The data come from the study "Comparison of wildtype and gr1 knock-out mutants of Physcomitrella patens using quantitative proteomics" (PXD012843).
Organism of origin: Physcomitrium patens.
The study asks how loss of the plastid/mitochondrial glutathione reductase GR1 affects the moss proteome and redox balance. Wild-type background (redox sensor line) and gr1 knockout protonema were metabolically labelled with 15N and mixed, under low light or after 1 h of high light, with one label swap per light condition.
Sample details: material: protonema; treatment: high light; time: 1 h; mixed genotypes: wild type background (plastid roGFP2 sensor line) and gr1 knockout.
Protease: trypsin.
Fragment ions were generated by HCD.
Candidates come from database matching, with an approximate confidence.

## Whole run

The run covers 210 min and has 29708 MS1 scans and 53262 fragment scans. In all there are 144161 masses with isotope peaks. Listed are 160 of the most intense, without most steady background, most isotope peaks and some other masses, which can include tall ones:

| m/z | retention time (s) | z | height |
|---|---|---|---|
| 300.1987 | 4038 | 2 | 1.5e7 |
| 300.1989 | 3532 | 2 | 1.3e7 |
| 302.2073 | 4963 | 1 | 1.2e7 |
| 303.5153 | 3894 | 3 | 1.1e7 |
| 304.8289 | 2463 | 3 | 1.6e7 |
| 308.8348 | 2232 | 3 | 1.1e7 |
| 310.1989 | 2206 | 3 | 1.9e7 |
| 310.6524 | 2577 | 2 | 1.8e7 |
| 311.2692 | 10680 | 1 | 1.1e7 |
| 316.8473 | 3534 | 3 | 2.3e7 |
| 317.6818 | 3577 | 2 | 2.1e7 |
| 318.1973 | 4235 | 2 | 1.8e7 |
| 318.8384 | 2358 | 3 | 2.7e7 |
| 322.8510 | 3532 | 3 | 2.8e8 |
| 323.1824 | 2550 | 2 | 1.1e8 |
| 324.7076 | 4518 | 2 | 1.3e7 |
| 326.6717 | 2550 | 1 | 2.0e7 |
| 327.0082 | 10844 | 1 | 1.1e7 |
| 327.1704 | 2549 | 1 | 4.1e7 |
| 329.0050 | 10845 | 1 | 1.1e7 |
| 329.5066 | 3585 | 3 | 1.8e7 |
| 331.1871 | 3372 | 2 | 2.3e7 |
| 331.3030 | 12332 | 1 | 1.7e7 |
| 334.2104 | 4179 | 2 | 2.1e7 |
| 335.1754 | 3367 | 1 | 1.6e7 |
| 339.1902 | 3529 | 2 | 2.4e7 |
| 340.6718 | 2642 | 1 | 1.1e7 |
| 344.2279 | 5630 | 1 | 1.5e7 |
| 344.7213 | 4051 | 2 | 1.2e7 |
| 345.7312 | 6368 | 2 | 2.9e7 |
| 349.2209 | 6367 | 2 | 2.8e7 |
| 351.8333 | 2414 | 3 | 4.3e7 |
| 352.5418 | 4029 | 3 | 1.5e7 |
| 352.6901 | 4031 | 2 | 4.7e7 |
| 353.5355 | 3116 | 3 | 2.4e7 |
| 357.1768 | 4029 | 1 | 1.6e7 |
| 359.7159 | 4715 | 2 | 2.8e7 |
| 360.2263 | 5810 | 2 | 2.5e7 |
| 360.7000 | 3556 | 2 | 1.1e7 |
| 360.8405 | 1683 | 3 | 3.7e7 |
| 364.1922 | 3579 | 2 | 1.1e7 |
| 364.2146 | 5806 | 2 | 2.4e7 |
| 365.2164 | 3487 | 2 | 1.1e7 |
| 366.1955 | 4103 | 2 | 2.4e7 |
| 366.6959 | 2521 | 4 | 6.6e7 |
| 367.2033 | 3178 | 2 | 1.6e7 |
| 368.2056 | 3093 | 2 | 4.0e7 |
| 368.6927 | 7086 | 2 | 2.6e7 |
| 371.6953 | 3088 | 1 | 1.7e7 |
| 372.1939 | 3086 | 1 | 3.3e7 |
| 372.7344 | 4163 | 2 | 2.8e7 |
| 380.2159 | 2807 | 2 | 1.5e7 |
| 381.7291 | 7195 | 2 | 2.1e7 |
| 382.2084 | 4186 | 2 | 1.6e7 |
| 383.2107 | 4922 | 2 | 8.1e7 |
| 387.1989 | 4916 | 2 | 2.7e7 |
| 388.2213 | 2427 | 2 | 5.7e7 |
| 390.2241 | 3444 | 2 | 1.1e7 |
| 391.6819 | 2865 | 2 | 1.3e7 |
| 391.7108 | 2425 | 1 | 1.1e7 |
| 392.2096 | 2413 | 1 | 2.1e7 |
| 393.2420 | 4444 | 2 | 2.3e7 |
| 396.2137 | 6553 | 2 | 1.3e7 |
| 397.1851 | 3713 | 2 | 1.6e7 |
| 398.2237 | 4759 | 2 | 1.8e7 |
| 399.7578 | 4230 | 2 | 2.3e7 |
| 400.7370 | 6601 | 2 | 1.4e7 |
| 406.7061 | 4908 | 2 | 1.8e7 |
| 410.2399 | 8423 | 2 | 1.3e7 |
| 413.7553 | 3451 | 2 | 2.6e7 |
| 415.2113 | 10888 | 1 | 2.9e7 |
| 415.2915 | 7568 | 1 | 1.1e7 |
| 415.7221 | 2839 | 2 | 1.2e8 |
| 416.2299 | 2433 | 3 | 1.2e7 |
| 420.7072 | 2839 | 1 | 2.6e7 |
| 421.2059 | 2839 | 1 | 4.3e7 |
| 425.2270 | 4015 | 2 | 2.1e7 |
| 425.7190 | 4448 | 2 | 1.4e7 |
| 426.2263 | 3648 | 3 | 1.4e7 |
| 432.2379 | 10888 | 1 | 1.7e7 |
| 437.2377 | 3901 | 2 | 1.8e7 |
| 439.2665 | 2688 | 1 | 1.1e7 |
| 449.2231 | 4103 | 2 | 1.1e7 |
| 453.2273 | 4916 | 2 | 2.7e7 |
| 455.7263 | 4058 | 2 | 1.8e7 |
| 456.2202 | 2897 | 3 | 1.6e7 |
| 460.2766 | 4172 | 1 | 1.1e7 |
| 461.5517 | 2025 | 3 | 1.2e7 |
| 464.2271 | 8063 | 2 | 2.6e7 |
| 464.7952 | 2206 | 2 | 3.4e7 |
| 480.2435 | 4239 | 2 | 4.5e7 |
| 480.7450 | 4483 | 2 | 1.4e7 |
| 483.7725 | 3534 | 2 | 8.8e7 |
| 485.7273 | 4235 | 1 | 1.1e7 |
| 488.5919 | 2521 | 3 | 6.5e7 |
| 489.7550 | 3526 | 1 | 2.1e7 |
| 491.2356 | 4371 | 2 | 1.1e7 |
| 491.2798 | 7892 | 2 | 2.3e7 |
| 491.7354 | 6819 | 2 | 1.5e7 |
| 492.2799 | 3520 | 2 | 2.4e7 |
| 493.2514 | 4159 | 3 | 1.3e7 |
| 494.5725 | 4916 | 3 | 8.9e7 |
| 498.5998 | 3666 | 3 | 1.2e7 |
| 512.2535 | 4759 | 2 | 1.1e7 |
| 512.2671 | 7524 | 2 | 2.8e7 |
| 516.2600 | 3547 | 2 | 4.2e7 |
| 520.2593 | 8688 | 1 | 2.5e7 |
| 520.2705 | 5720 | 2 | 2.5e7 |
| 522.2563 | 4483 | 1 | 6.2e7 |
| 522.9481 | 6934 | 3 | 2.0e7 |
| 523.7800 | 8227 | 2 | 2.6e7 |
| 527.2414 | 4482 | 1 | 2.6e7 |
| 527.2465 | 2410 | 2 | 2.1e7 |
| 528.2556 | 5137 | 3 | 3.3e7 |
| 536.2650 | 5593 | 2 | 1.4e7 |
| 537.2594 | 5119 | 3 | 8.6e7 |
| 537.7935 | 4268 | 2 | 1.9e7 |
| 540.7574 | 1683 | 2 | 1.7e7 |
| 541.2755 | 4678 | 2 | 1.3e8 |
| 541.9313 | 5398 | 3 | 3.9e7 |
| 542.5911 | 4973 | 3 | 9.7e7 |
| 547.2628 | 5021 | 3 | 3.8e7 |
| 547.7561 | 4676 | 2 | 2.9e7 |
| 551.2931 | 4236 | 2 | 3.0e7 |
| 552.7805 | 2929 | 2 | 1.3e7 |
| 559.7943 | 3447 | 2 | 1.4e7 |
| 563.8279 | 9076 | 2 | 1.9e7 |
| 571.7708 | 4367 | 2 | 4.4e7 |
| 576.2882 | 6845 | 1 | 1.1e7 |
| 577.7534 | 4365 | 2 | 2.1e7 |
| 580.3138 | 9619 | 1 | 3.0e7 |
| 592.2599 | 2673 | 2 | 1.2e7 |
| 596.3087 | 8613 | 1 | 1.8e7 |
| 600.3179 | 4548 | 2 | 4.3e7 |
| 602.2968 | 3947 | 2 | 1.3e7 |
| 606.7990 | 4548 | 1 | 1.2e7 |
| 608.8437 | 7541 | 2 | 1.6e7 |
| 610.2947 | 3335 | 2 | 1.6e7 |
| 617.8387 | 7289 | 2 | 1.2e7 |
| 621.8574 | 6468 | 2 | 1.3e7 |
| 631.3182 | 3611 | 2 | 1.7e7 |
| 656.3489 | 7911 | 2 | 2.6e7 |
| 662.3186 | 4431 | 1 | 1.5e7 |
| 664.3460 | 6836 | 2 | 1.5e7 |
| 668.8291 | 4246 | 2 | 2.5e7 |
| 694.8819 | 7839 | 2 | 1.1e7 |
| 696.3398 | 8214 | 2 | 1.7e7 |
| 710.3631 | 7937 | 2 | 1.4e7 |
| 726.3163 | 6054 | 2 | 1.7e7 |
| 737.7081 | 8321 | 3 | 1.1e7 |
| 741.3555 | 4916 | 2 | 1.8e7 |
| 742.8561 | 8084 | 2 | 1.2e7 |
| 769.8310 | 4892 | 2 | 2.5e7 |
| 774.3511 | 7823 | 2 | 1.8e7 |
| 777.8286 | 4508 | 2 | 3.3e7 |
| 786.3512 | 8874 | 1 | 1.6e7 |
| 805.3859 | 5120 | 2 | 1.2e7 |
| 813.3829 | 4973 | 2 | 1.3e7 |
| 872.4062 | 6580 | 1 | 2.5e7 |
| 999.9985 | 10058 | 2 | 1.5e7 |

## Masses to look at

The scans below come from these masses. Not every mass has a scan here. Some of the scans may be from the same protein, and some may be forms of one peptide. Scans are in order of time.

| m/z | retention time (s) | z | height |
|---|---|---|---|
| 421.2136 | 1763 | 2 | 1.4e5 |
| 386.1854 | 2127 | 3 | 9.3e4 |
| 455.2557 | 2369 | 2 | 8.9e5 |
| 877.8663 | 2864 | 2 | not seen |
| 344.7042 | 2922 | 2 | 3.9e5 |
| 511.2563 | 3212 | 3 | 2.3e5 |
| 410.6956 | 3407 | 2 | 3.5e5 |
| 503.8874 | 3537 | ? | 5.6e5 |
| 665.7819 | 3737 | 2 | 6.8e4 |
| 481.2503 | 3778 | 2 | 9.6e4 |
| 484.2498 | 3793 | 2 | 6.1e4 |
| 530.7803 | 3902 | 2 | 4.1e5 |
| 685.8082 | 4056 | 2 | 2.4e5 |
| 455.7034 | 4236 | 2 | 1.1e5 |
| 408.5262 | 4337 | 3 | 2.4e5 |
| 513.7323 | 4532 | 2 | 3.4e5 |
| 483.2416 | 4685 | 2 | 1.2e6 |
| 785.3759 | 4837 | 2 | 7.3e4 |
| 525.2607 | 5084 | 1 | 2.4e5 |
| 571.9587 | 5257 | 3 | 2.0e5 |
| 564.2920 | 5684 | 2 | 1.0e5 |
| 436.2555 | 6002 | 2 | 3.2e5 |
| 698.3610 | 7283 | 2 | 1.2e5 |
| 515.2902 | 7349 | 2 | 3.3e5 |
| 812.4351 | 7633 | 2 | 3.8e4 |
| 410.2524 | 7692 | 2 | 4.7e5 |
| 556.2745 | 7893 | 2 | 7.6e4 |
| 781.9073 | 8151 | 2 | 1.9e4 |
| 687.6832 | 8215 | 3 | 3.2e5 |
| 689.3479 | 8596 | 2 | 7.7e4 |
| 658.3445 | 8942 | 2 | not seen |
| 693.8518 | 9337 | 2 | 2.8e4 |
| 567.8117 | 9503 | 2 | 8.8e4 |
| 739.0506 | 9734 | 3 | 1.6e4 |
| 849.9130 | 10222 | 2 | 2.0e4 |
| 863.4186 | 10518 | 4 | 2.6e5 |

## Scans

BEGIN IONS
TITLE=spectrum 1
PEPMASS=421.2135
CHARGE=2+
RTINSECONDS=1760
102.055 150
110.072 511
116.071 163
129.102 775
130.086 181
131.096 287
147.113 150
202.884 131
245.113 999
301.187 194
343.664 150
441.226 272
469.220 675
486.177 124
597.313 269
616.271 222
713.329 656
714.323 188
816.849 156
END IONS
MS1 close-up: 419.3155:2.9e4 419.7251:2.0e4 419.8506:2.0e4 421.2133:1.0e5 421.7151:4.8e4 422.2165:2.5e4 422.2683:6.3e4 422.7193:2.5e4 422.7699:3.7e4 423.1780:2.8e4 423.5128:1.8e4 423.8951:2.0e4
Annotated peaks: 245.113: y2, 616.271: y5, 713.329: y6, 597.313: b5, 469.220: int PSFH, 102.055: E immonium, 110.072: H immonium
Proposed peptides:
* KPSFHPE | 0.95
Source protein: MI domain-containing protein (LOC112294551, A0A2K1J4G9)

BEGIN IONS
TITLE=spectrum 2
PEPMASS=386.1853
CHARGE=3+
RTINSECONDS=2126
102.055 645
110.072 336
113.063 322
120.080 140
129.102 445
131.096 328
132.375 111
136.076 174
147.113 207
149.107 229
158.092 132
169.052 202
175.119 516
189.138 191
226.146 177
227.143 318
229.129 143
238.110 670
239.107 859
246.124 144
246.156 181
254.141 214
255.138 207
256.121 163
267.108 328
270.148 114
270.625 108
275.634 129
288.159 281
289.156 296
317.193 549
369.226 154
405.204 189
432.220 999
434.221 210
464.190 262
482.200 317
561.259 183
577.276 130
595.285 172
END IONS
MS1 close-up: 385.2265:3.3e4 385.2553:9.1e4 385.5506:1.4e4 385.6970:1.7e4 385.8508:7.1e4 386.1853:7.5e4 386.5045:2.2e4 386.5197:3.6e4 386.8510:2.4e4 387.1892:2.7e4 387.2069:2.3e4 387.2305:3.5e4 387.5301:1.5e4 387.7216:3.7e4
Annotated peaks: 175.119: y1, 246.156: y2, 317.193: y3, 432.220: y4, 561.259: y5, 267.108: b2, 482.200: b4, 595.285: b5, 158.092: y1-NH3, 229.129: y2-NH3, 464.190: b4-H2O, 577.276: b5-H2O, 102.055: a1, 110.072: H immonium
Proposed peptides:
* EHTNLEDAAR selected as M+1 | 0.99
Source protein: CBS domain-containing protein (LOC112283375, A0A7I4BY20)

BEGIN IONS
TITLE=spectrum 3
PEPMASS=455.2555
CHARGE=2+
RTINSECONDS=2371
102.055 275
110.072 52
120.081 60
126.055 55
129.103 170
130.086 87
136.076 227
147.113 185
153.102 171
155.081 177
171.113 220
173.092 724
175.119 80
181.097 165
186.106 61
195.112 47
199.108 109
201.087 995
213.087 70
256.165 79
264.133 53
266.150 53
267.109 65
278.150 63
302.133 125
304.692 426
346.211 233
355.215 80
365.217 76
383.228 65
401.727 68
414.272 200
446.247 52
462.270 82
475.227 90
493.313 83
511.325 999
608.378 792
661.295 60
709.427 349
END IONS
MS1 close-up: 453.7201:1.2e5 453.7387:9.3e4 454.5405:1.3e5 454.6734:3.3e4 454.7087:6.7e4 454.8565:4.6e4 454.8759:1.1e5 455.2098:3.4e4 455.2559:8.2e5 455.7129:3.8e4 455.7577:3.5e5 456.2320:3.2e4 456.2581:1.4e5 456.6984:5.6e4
Annotated peaks: 147.113: y1, 414.272: y4, 511.325: y5, 256.165: y5++, 608.378: y6, 304.692: y6++, 709.427: y7, 355.215: y7++, 201.087: b2, 302.133: b3, 129.103: y1-H2O, 130.086: y1-NH3, 346.211: y7-H2O++, 173.092: a2, 446.247: parent-H2O++, 171.113: int AV, 181.097: int TP-H2O, 195.112: int PP, 199.108: int TP, 266.150: int PPA, 365.217: int PPAV, 462.270: int PPPAV, 102.055: E immonium
Proposed peptides:
* AETPPPAVK | 0.99
Source protein: Legume lectin domain-containing protein (LOC112279185, A9SGF7)

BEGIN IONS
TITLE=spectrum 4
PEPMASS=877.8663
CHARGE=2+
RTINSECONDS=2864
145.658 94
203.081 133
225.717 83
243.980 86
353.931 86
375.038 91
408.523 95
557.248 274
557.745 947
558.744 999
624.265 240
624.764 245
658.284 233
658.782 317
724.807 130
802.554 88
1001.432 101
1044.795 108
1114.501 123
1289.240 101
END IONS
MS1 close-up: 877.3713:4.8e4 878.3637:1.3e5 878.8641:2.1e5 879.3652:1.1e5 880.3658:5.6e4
Annotated peaks: -
Proposed peptides: no peptide assigned

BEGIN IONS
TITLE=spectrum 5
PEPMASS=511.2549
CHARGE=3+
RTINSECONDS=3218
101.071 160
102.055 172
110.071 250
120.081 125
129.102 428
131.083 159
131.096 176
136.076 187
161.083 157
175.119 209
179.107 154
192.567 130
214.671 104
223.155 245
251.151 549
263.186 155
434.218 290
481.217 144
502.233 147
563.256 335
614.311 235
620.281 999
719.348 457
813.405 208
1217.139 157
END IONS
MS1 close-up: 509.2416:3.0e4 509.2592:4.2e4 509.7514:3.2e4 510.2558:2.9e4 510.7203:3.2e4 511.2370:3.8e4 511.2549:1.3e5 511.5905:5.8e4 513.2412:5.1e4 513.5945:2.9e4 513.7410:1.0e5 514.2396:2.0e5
Annotated peaks: 175.119: y1, 434.218: y3, 563.256: y4, 620.281: y5, 719.348: y6, 614.311: b5, 813.405: b7, 101.071: Q immonium, 102.055: E immonium
Proposed peptides:
* LKENEAQVGEVC[Carbamidomethyl]R | 0.98
Source protein: MI domain-containing protein (LOC112294551, A0A2K1J4G9)

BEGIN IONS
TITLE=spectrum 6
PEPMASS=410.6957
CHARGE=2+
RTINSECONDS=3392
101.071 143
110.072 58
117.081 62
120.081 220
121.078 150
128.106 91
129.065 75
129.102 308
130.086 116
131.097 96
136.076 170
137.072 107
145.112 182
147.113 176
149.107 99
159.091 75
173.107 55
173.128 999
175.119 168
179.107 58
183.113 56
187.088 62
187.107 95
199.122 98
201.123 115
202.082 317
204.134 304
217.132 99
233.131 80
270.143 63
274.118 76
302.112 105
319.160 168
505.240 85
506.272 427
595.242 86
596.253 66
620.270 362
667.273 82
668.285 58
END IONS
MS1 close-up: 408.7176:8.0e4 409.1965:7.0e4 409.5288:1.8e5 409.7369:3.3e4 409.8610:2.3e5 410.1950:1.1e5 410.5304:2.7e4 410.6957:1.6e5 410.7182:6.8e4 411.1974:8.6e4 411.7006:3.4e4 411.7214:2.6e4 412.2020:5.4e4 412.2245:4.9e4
Annotated peaks: 147.113: y1, 204.134: y2, 319.160: y3, 505.240: y4, 620.270: y5, 201.123: b2, 129.102: y1-H2O, 130.086: y1-NH3, 187.107: y2-NH3, 183.113: b2-H2O, 173.128: a2, 274.118: int DW-CO, 302.112: int DW, 159.091: W immonium
Proposed peptides:
* TVDWDGK | 0.99
Source protein: NmrA-like domain-containing protein (LOC112278499, A9T4Q1)

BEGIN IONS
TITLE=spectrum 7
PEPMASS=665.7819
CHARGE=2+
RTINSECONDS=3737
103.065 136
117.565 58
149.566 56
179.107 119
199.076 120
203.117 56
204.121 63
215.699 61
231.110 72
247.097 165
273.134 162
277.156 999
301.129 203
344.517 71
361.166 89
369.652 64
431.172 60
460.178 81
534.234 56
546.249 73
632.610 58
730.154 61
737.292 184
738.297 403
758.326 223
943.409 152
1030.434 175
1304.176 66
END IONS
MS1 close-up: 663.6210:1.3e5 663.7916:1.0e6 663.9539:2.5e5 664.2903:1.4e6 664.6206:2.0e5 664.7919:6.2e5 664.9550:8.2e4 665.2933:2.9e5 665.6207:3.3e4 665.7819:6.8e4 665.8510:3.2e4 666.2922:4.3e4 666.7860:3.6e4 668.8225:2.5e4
Annotated peaks: 546.249: y4, 758.326: y6, 943.409: y8, 1030.434: y9, 301.129: b2, 273.134: a2
Proposed peptides:
* NWSGQPDNPC[Carbamidomethyl]R | 0.90
Source protein: Transmembrane 9 superfamily member (LOC112285788, A9U2F6)

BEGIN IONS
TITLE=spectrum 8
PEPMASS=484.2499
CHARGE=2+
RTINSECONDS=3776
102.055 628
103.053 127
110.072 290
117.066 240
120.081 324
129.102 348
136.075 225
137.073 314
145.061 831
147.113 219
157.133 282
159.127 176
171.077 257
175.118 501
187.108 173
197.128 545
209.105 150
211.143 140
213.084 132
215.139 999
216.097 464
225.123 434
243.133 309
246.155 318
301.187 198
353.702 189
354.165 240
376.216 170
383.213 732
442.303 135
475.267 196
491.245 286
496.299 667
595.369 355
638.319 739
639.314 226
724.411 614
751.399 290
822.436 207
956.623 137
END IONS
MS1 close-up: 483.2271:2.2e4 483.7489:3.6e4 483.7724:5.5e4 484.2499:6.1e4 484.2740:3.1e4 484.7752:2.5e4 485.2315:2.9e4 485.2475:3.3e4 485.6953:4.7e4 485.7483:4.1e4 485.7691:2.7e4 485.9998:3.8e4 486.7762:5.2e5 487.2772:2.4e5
Annotated peaks: 147.113: y1, 376.216: y3, 491.245: y4, 638.319: y5, 751.399: y6, 822.436: y7, 145.061: b2, 216.097: b3, 129.102: y1-H2O, 117.066: a2, 120.081: F immonium
Proposed peptides:
* SGAIFDQTK selected as M+1 | 0.99
Source protein: glutamate--tRNA ligase (LOC112278405, A0A2K1L7N5)

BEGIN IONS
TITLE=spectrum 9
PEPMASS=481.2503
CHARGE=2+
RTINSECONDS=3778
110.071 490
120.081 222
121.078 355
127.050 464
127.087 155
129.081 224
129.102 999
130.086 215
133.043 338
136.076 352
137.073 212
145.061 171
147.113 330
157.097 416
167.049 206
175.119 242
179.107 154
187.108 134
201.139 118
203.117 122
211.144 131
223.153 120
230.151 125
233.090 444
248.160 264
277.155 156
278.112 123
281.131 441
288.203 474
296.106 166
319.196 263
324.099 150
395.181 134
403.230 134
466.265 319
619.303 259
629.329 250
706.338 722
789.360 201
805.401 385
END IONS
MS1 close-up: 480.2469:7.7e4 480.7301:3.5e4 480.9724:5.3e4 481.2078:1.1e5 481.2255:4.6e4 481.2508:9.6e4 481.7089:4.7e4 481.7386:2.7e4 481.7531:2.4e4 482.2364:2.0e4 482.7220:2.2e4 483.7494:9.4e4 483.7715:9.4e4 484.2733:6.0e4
Annotated peaks: 175.119: y1, 288.203: y2, 403.230: y3, 619.303: y5, 706.338: y6, 805.401: y7, 157.097: b2, 129.102: a2
Proposed peptides:
* GVVSSEDLR | 0.99
Source protein: MI domain-containing protein (LOC112294551, A0A2K1J4G9)

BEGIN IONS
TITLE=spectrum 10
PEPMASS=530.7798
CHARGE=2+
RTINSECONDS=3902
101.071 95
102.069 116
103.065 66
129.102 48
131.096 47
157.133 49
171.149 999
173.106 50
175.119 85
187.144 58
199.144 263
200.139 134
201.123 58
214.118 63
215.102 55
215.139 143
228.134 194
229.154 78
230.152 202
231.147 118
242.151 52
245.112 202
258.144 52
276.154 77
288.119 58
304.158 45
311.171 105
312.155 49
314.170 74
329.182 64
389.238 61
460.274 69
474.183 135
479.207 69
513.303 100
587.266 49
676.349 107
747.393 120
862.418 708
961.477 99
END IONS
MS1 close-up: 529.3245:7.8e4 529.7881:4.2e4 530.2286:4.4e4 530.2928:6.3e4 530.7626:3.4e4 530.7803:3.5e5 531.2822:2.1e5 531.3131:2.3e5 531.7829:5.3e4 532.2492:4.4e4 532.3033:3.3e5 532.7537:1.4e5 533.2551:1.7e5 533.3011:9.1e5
Annotated peaks: 276.154: y2, 389.238: y3, 460.274: y4, 676.349: y6, 747.393: y7, 862.418: y8, 961.477: y9, 199.144: b2, 314.170: b3, 129.102: y1-H2O, 258.144: y2-H2O, 171.149: a2, 215.102: int VD, 288.119: int ASE
Proposed peptides:
* VVDASEAIEK | 0.99
Source protein: Uncharacterized protein (LOC112293453, A9T004)

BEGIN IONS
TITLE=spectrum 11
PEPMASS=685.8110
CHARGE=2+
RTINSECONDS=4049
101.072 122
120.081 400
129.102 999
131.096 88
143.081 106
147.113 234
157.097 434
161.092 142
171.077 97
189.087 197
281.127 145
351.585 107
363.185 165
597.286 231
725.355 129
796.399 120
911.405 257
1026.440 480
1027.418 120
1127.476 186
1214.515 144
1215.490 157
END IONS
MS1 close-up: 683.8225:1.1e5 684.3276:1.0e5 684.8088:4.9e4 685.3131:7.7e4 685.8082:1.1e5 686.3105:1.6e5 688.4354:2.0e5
Annotated peaks: 147.113: y1, 363.185: y3, 597.286: y5, 725.355: y6, 796.399: y7, 911.405: y8, 1026.440: y9, 1127.476: y10, 1214.515: y11, 157.097: b2, 129.102: a2, 161.092: int ST-CO, 171.077: int ST-H2O, 189.087: int ST, 101.072: Q immonium, 120.081: F immonium
Proposed peptides:
* GVSTDDAQSFSEK | 0.99
Source protein: a variant or close relative of Rab11/RabA-family small GTPase (LOC112292589, A9SJB2)

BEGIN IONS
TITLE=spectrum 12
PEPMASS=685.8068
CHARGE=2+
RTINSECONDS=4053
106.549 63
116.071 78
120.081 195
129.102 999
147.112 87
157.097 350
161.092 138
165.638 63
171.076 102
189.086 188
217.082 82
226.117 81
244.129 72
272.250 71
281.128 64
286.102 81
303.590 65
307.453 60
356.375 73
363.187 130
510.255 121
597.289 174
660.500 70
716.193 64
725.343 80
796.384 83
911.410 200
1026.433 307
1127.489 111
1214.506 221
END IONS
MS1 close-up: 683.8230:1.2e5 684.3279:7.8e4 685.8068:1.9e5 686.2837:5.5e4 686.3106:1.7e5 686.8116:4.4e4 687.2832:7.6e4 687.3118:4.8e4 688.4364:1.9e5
The same precursor as scan 11 and at about the same time. Shared peaks include that scan's y3, y5, y6, y7, y8, y9, y10 and y11.
Annotated peaks: 147.112: y1, 363.187: y3, 510.255: y4, 597.289: y5, 725.343: y6, 796.384: y7, 911.410: y8, 1026.433: y9, 1127.489: y10, 1214.506: y11, 157.097: b2, 244.129: b3, 226.117: b3-H2O, 129.102: a2, 161.092: int ST-CO, 171.076: int ST-H2O, 189.086: int ST, 217.082: int TD, 120.081: F immonium
Proposed peptides:
* GVSTDDAQSFSEK | 0.99
Source protein: a variant or close relative of Rab11/RabA-family small GTPase (LOC112292589, A9SJB2)

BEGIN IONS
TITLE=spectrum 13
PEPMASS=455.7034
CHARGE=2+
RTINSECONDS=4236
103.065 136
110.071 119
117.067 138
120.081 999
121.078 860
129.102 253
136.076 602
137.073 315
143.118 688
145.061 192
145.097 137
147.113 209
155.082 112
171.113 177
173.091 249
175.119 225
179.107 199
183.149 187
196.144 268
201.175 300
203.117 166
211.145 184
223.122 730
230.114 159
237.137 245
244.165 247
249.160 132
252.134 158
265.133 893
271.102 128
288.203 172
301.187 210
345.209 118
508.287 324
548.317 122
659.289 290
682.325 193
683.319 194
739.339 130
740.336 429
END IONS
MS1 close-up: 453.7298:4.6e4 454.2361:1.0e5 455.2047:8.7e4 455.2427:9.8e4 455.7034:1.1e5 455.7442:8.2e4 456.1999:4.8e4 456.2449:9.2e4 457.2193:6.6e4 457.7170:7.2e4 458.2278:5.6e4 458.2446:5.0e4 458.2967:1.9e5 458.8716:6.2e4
Annotated peaks: -
Proposed peptides: unidentified

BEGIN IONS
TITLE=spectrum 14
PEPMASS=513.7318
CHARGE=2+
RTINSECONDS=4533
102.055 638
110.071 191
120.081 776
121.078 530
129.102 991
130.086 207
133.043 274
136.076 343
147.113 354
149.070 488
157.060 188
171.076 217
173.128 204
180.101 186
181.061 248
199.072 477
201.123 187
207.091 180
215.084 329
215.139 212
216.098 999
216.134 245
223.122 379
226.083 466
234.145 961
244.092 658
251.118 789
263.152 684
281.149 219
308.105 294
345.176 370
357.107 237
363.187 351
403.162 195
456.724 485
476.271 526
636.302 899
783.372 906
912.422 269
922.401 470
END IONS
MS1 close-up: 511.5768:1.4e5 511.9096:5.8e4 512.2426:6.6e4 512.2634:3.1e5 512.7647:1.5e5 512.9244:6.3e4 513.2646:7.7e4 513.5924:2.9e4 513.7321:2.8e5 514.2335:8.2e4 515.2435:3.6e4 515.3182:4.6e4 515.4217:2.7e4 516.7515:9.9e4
Annotated peaks: 147.113: y1, 234.145: y2, 363.187: y3, 476.271: y4, 636.302: y5, 783.372: y6, 912.422: y7, 244.092: b2, 129.102: y1-H2O, 130.086: y1-NH3, 216.134: y2-H2O, 345.176: y3-H2O, 226.083: b2-H2O, 216.098: a2, 308.105: int FC[Carbamidomethyl], 403.162: int C[Carbamidomethyl]LE, 102.055: E immonium, 120.081: F immonium, 133.043: C(cam) immonium
Proposed peptides:
* NEFC[Carbamidomethyl]LESK | 0.99
Source protein: Rab11/RabA-family small GTPase (LOC112292589, A9SJB2)

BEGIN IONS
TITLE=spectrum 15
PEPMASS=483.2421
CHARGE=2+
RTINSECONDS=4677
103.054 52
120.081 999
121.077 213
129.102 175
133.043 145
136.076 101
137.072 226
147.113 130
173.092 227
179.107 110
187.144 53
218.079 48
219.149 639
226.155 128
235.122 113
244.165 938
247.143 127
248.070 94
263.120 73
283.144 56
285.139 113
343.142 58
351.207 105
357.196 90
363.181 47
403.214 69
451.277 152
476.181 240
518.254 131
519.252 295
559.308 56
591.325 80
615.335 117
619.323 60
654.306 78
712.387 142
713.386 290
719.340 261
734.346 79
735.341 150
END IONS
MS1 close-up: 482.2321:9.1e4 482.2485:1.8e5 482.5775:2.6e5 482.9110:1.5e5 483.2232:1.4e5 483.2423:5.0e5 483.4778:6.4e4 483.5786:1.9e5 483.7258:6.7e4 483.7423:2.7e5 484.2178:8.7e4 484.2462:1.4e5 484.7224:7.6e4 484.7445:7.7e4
Annotated peaks: 147.113: y1, 244.165: y2, 559.308: y5, 719.340: y6, 247.143: b2, 129.102: y1-H2O, 226.155: y2-H2O, 219.149: a2, 248.070: int C[Carbamidomethyl]S, 476.181: int C[Carbamidomethyl]SID, 120.081: F immonium, 133.043: C(cam) immonium
Proposed peptides:
* FVC[Carbamidomethyl]SIDPK | 0.99
Source protein: Legume lectin domain-containing protein (LOC112279185, A9SGF7)

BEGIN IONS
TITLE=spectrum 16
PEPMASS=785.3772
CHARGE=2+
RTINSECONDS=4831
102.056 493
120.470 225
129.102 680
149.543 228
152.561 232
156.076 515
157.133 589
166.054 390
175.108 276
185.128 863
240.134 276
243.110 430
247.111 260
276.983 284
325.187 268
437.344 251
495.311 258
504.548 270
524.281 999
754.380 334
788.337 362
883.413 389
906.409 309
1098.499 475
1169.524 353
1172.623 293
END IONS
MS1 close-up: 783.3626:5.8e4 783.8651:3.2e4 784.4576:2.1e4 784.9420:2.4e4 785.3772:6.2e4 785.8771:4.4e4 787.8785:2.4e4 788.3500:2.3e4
Annotated peaks: 156.076: y1, 243.110: y2, 524.281: y5, 754.380: y7, 883.413: y8, 1098.499: y10, 1169.524: y11, 185.128: b2, 157.133: a2, 102.056: E immonium
Proposed peptides:
* LAESASQETEPALSH | 0.99
Source protein: glutamate--tRNA ligase (LOC112278405, A0A2K1L7N5)

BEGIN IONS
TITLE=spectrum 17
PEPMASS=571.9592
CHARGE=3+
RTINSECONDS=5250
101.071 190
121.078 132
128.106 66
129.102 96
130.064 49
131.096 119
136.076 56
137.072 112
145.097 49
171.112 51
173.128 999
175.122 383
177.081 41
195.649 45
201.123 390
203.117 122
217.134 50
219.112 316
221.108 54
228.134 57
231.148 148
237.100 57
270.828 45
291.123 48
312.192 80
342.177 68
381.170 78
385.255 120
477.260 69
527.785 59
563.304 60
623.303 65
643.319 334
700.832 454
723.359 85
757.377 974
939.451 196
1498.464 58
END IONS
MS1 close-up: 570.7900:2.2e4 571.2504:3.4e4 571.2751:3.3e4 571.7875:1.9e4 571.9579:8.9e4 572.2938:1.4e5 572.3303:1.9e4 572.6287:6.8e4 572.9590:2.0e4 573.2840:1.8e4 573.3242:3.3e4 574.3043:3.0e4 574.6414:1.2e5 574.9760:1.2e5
Annotated peaks: 175.122: y1, 385.255: y3, 477.260: y8++, 527.785: y9++, 563.304: y10++, 643.319: y11++, 700.832: y12++, 757.377: y13++, 201.123: b2, 173.128: a2
Proposed peptides:
* TVIDC[Carbamidomethyl]ATGRPEEPIR | 0.99
Source protein: NmrA-like domain-containing protein (LOC112278499, A9T4Q1)

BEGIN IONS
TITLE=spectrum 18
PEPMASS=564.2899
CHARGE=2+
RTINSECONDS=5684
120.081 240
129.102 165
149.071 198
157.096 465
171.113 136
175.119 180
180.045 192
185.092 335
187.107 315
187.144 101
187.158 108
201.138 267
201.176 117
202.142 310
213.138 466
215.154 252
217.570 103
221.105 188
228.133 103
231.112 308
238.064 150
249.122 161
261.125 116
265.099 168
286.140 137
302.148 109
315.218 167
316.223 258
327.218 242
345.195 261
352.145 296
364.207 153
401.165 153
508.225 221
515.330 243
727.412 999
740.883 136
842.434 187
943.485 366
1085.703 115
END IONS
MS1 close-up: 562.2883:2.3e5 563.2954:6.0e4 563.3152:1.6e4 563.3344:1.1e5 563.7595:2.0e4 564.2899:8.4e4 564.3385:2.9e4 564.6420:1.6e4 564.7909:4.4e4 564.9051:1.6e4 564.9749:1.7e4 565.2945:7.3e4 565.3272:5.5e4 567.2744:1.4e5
Annotated peaks: 175.119: y1, 515.330: y4, 727.412: y6, 364.207: y6++, 842.434: y7, 943.485: y8, 185.092: b2, 286.140: b3, 401.165: b4, 157.096: a2
Proposed peptides:
* SPTDPDNLIR | 0.99
Source protein: Mitochondrial import receptor subunit TOM20 (LOC112278216, A0A2K1IAW0)

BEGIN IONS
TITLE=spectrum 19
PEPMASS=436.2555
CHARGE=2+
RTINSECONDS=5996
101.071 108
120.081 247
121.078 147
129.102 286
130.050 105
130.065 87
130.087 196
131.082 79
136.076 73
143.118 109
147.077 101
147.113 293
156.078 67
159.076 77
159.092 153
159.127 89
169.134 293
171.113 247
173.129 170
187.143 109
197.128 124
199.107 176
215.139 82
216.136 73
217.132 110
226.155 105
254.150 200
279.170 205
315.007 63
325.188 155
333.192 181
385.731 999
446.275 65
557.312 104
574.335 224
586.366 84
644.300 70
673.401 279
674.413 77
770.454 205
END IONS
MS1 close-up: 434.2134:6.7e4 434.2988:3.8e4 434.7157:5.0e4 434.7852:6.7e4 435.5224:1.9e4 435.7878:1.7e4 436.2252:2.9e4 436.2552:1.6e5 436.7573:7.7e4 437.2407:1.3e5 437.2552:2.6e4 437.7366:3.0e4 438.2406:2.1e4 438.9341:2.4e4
Annotated peaks: 147.113: y1, 333.192: y2, 446.275: y3, 574.335: y4, 673.401: y5, 770.454: y6, 385.731: y6++, 199.107: b2, 129.102: y1-H2O, 130.087: y1-NH3, 557.312: y4-NH3, 171.113: a2, 169.134: int PV-CO, 197.128: int PV, 325.188: int PVQ, 101.071: Q immonium, 159.092: W immonium
Proposed peptides:
* TPVQLWK | 0.99
Source protein: Legume lectin domain-containing protein (LOC112279185, A9SGF7)

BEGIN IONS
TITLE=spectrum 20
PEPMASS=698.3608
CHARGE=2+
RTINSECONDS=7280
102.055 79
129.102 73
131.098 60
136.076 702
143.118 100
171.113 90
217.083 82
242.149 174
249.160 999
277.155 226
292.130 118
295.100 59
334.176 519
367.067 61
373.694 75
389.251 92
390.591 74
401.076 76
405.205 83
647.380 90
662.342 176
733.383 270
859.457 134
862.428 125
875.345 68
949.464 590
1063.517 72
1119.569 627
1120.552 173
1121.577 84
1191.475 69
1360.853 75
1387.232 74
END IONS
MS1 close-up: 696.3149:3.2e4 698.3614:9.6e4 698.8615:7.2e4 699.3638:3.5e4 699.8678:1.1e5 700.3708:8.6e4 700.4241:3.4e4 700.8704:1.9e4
Annotated peaks: 389.251: y3, 662.342: y6, 733.383: y7, 862.428: y8, 949.464: y9, 1119.569: y11, 277.155: b2, 334.176: b3, 249.160: a2, 143.118: int IG-CO, 171.113: int IG, 217.083: int SE, 102.055: E immonium, 136.076: Y immonium
Proposed peptides:
* YIGLSEASADTIR | 0.90
* YLGLSEASASEIR | 0.10
Source protein: NADP-dependent oxidoreductase domain-containing protein (LOC112283815, A9TSS9)

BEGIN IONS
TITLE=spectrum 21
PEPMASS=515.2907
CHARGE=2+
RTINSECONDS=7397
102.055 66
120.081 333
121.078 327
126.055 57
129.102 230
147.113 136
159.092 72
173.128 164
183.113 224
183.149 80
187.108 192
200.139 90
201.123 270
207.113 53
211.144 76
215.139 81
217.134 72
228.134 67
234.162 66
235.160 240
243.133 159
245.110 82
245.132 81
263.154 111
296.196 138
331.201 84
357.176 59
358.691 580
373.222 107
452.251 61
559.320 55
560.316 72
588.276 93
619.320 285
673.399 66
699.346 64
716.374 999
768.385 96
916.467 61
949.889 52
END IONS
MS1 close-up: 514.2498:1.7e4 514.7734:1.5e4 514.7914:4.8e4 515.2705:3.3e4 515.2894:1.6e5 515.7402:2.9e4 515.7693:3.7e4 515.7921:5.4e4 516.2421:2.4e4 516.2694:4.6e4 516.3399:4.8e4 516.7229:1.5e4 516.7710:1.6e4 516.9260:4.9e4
Annotated peaks: 147.113: y1, 619.320: y5, 716.374: y6, 358.691: y6++, 201.123: b2, 129.102: y1-H2O, 699.346: y6-NH3, 183.113: b2-H2O, 296.196: b3-H2O, 173.128: a2, 183.149: int LP-CO, 211.144: int LP, 120.081: F immonium
Proposed peptides:
* ISLPPFNNK | 0.85
Source protein: Legume lectin domain-containing protein (LOC112279185, A9SGF7)

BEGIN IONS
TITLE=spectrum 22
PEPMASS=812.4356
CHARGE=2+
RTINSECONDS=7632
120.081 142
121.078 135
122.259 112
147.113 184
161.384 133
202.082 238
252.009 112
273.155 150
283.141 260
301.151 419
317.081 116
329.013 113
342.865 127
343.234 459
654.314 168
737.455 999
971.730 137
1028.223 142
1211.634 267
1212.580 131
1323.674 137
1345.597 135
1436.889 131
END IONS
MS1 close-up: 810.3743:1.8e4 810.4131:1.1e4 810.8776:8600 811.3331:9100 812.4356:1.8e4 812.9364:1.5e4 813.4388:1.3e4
Annotated peaks: 147.113: y1, 343.234: y3, 737.455: y7, 202.082: b2, 301.151: b3, 283.141: b3-H2O, 654.314: b6-NH3, 273.155: a3
Proposed peptides:
* NSVLEQTDPPSIPVK | 0.90
Source protein: Methionine aminopeptidase 2 (LOC112295619, A9RMQ4)

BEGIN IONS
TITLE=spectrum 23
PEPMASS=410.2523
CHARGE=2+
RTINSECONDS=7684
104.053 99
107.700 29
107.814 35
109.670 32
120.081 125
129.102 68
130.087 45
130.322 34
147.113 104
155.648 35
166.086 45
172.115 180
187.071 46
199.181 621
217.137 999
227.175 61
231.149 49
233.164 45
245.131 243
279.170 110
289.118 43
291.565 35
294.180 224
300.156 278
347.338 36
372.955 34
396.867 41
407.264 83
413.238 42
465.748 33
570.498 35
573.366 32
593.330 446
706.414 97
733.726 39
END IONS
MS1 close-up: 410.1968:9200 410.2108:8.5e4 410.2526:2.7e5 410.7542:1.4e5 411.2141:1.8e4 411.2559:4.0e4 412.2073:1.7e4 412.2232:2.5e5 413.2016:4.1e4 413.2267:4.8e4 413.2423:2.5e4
Annotated peaks: 147.113: y1, 294.180: y2, 407.264: y3, 593.330: y5, 706.414: y6, 227.175: b2, 413.238: b4, 129.102: y1-H2O, 130.087: y1-NH3, 199.181: a2, 187.071: int GE, 300.156: int IGE, 120.081: F immonium
Proposed peptides:
* LIGELFK | 0.99
Source protein: MI domain-containing protein (LOC112294551, A0A2K1J4G9)

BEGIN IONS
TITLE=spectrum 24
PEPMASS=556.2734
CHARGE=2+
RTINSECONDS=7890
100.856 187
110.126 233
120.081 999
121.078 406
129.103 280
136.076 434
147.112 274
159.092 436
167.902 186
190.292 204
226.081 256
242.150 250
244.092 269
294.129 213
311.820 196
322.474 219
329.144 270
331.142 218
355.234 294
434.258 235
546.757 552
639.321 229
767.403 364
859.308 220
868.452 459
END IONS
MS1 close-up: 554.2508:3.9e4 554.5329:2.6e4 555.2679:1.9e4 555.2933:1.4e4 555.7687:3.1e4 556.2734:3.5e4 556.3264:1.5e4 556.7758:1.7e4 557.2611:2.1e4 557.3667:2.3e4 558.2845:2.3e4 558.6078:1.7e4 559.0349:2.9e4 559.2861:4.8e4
Annotated peaks: 147.112: y1, 434.258: y4, 767.403: y6, 868.452: y7, 244.092: b2, 129.103: y1-H2O, 226.081: b2-H2O, 120.081: F immonium, 159.092: W immonium
Proposed peptides:
* NETWFSLSK | 0.80
Source protein: phenylalanine--tRNA ligase (LOC112276212, A9TXE7), if the peptide is right

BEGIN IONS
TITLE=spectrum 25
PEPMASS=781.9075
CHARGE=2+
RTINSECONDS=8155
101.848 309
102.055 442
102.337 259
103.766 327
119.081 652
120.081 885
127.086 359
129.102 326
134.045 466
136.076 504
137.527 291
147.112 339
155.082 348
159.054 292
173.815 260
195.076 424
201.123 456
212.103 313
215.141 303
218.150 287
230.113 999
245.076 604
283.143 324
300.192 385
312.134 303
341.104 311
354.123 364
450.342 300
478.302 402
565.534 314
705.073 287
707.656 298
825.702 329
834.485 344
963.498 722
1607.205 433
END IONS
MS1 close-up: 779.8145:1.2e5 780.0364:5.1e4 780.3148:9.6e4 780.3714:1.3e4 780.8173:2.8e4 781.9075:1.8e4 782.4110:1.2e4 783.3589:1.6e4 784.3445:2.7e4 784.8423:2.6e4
Annotated peaks: 147.112: y1, 218.150: y2, 478.302: y4, 834.485: y7, 963.498: y8, 230.113: b2, 129.102: y1-H2O, 201.123: y2-NH3, 212.103: b2-H2O, 102.055: E immonium, 120.081: F immonium
Proposed peptides:
* TQQEIENEIFLAK | 0.99
Source protein: Band 7 domain-containing protein (LOC112294432, A0A7I4D4P1)

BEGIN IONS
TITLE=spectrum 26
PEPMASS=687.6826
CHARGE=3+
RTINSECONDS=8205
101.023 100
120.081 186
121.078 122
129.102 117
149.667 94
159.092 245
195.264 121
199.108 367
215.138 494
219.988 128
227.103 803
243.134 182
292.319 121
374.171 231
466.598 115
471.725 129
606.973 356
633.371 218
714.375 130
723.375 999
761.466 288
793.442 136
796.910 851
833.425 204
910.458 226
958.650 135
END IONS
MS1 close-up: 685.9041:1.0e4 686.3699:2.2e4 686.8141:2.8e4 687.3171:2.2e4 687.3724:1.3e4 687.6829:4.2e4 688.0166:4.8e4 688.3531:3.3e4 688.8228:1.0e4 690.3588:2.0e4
Annotated peaks: 633.371: y5, 761.466: y6, 723.375: y13++, 796.910: y14++, 606.973: y16+++, 243.134: b2, 714.375: y13-H2O++, 215.138: a2, 199.108: int PE-CO, 227.103: int PE, 374.171: int PEF, 120.081: F immonium
Proposed peptides:
* ELPEFPSEQAGDKPITFR | 0.90
Source protein: MI domain-containing protein (LOC112294551, A0A2K1J4G9)

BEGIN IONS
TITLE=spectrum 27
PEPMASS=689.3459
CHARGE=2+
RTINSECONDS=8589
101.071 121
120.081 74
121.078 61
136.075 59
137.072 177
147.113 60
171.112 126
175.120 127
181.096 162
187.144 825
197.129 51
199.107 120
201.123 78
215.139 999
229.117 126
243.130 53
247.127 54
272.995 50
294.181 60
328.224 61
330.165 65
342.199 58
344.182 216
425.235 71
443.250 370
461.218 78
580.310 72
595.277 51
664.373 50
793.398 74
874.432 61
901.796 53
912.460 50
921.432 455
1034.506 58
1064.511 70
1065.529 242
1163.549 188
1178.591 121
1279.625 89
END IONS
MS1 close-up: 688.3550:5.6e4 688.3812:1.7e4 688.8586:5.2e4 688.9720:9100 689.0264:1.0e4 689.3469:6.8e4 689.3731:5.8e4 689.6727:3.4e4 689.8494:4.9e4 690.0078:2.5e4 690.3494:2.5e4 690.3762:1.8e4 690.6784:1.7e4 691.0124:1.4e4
Annotated peaks: 175.120: y1, 580.310: y4, 921.432: y7, 461.218: y7++, 1034.506: y8, 1163.549: y9, 215.139: b2, 344.182: b3, 197.129: b2-H2O, 187.144: a2, 136.075: Y immonium
Proposed peptides:
* TIELPEDYLER | 0.75
Source protein: phenylalanine--tRNA ligase (LOC112276212, A9TXE7), if the peptide is right

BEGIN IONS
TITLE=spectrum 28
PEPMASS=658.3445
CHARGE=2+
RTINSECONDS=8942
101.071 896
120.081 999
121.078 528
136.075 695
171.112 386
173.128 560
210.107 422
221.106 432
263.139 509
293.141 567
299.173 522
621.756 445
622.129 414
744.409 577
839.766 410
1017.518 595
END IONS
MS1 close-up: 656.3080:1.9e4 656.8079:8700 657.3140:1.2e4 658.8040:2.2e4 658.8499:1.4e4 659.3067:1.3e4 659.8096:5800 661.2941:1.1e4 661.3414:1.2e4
Annotated peaks: 744.409: y6, 1017.518: y8, 171.112: b2, 299.173: b3, 101.071: Q immonium, 120.081: F immonium
Proposed peptides:
* GLQWSPPEFVR | 0.70
Source protein: Carbohydrate kinase PfkB domain-containing protein (LOC112290564, A0A2K1JL32), if the peptide is right

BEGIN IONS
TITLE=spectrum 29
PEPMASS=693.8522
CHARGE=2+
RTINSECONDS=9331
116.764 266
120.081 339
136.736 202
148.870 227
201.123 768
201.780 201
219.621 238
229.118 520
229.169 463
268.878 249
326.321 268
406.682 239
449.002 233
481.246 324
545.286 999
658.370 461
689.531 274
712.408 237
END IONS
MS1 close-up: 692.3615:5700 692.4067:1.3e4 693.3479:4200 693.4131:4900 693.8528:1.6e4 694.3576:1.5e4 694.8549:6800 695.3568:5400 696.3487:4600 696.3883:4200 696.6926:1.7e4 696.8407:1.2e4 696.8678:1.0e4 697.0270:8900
Annotated peaks: 545.286: y4, 658.370: y5, 229.118: b2, 201.123: a2
Proposed peptides:
* DIEEEIIPLC[Carbamidomethyl]R | 0.90
Source protein: NADP-dependent oxidoreductase domain-containing protein (LOC112283815, A9TSS9)

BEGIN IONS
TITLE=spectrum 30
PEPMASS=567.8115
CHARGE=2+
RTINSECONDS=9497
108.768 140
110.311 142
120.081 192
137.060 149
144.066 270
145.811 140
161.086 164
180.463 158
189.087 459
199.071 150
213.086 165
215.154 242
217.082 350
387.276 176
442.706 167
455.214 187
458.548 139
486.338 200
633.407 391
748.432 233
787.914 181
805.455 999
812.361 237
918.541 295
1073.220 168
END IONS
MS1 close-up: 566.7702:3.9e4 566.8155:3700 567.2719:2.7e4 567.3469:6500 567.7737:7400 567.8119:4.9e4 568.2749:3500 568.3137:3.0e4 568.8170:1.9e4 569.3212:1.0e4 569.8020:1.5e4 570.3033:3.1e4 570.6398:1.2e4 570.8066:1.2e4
Annotated peaks: 387.276: y3, 486.338: y4, 633.407: y5, 748.432: y6, 805.455: y7, 918.541: y8, 217.082: b2, 199.071: b2-H2O, 189.087: a2, 120.081: F immonium
Proposed peptides:
* DTLGDFVVLR | 0.99
Source protein: glutamate--tRNA ligase (LOC112278405, A0A2K1L7N5)

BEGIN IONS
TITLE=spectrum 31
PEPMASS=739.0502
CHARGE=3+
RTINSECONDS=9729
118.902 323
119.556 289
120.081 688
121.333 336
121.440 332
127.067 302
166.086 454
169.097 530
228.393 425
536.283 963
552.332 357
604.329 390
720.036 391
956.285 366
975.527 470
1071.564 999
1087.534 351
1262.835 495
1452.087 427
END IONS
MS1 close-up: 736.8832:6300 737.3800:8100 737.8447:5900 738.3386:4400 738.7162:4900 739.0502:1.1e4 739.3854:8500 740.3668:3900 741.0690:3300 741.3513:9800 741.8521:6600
Annotated peaks: 604.329: y6, 1071.564: y11, 536.283: y11++, 120.081: F immonium
Proposed peptides:
* GSPEVQVFEAVPAEGISAADLK selected as M+1 | 0.60
Source protein: phenylalanine--tRNA ligase (LOC112276212, A9TXE7), if the peptide is right

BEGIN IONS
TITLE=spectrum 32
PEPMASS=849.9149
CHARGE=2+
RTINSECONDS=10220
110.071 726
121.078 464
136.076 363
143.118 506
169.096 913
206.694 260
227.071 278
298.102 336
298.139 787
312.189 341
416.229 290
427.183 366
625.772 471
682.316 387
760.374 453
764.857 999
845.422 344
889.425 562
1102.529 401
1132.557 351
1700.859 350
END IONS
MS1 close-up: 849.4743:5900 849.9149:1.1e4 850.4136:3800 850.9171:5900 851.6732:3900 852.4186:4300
Annotated peaks: 416.229: y3, 760.374: y6, 889.425: y7, 1102.529: y9, 764.857: y13++, 143.118: a2, 298.139: int PAE, 427.183: int PAEE, 110.071: H immonium
Proposed peptides:
* GIPAEENVEALC[Carbamidomethyl]HLF | 0.90
Source protein: MI domain-containing protein (LOC112294551, A0A2K1J4G9)

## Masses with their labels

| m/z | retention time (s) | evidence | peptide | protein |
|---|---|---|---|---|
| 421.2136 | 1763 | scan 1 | KPSFHPE | MI domain-containing protein (A0A2K1J4G9) |
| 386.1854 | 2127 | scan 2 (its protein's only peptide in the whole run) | EHTNLEDAAR selected as M+1 | CBS domain-containing protein (A0A7I4BY20) (rests on one peptide) |
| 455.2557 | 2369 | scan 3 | AETPPPAVK | Legume lectin domain-containing protein (A9SGF7) |
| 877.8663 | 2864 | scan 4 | unlabelled | - |
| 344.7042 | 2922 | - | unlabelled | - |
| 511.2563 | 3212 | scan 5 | LKENEAQVGEVC[Carbamidomethyl]R | MI domain-containing protein (A0A2K1J4G9) |
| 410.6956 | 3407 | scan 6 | TVDWDGK | NmrA-like domain-containing protein (A9T4Q1) |
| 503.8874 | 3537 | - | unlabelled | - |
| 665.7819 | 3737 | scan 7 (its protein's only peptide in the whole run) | NWSGQPDNPC[Carbamidomethyl]R | Transmembrane 9 superfamily member (A9U2F6) (rests on one peptide) |
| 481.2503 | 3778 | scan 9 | GVVSSEDLR | MI domain-containing protein (A0A2K1J4G9) |
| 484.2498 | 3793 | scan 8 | SGAIFDQTK selected as M+1 | glutamate--tRNA ligase (A0A2K1L7N5) |
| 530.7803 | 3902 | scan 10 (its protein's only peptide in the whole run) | VVDASEAIEK | Uncharacterized protein (A9T004) (rests on one peptide) |
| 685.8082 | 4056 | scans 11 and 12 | GVSTDDAQSFSEK | a variant or close relative of Rab11/RabA-family small GTPase (A9SJB2) |
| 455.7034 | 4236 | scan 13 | unlabelled | - |
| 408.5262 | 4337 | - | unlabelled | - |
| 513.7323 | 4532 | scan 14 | NEFC[Carbamidomethyl]LESK | Rab11/RabA-family small GTPase (A9SJB2) |
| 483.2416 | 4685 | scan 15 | FVC[Carbamidomethyl]SIDPK | Legume lectin domain-containing protein (A9SGF7) |
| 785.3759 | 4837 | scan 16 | LAESASQETEPALSH | glutamate--tRNA ligase (A0A2K1L7N5) |
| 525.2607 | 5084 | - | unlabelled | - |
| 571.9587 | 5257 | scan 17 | TVIDC[Carbamidomethyl]ATGRPEEPIR | NmrA-like domain-containing protein (A9T4Q1) |
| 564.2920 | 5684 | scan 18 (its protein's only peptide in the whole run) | SPTDPDNLIR | Mitochondrial import receptor subunit TOM20 (A0A2K1IAW0) (rests on one peptide) |
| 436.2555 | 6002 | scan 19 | TPVQLWK | Legume lectin domain-containing protein (A9SGF7) |
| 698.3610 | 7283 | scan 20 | YIGLSEASADTIR | NADP-dependent oxidoreductase domain-containing protein (A9TSS9) |
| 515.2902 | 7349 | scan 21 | ISLPPFNNK | Legume lectin domain-containing protein (A9SGF7) |
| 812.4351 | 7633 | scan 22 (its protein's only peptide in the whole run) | NSVLEQTDPPSIPVK | Methionine aminopeptidase 2 (A9RMQ4) (rests on one peptide) |
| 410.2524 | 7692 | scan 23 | LIGELFK | MI domain-containing protein (A0A2K1J4G9) |
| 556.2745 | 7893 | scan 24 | NETWFSLSK (uncertain) | phenylalanine--tRNA ligase (A9TXE7), if the peptide is right |
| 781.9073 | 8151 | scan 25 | TQQEIENEIFLAK | Band 7 domain-containing protein (A0A7I4D4P1) |
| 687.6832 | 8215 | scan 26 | ELPEFPSEQAGDKPITFR | MI domain-containing protein (A0A2K1J4G9) |
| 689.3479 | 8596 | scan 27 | TIELPEDYLER (uncertain) | phenylalanine--tRNA ligase (A9TXE7), if the peptide is right |
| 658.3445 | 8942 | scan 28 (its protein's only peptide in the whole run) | GLQWSPPEFVR (uncertain) | Carbohydrate kinase PfkB domain-containing protein (A0A2K1JL32), if the peptide is right (rests on one peptide) |
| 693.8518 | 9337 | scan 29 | DIEEEIIPLC[Carbamidomethyl]R | NADP-dependent oxidoreductase domain-containing protein (A9TSS9) |
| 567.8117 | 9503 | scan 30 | DTLGDFVVLR | glutamate--tRNA ligase (A0A2K1L7N5) |
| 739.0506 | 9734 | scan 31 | GSPEVQVFEAVPAEGISAADLK selected as M+1 (uncertain) | phenylalanine--tRNA ligase (A9TXE7), if the peptide is right |
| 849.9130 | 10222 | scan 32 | GIPAEENVEALC[Carbamidomethyl]HLF | MI domain-containing protein (A0A2K1J4G9) |
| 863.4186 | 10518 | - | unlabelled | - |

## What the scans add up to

- Scans 1, 5, 9, 23, 26 and 32: 6 peptides of MI domain-containing protein (LOC112294551, A0A2K1J4G9). These scans cover residues 308-325, 375-381, 404-418, 717-723, 754-762 and 828-840 of its 863 residues.
- Scans 3, 15, 19 and 21: 4 peptides of Legume lectin domain-containing protein (LOC112279185, A9SGF7). These scans cover residues 24-49 and 86-92 of its 297 residues.
- Scans 6 and 17: 2 peptides of NmrA-like domain-containing protein (LOC112278499, A9T4Q1). These scans cover residues 172-193 of its 420 residues.
- Scans 8, 16 and 30: 3 peptides of glutamate--tRNA ligase (LOC112278405, A0A2K1L7N5). These scans cover residues 290-299, 420-428 and 620-634 of its 634 residues.
- Scans 11, 12 and 14: 2 peptides of Rab11/RabA-family small GTPase (LOC112292589, A9SJB2) or of its close relatives.
- Scans 20 and 29: 2 peptides of NADP-dependent oxidoreductase domain-containing protein (LOC112283815, A9TSS9). These scans cover residues 159-171 and 192-202 of its 351 residues.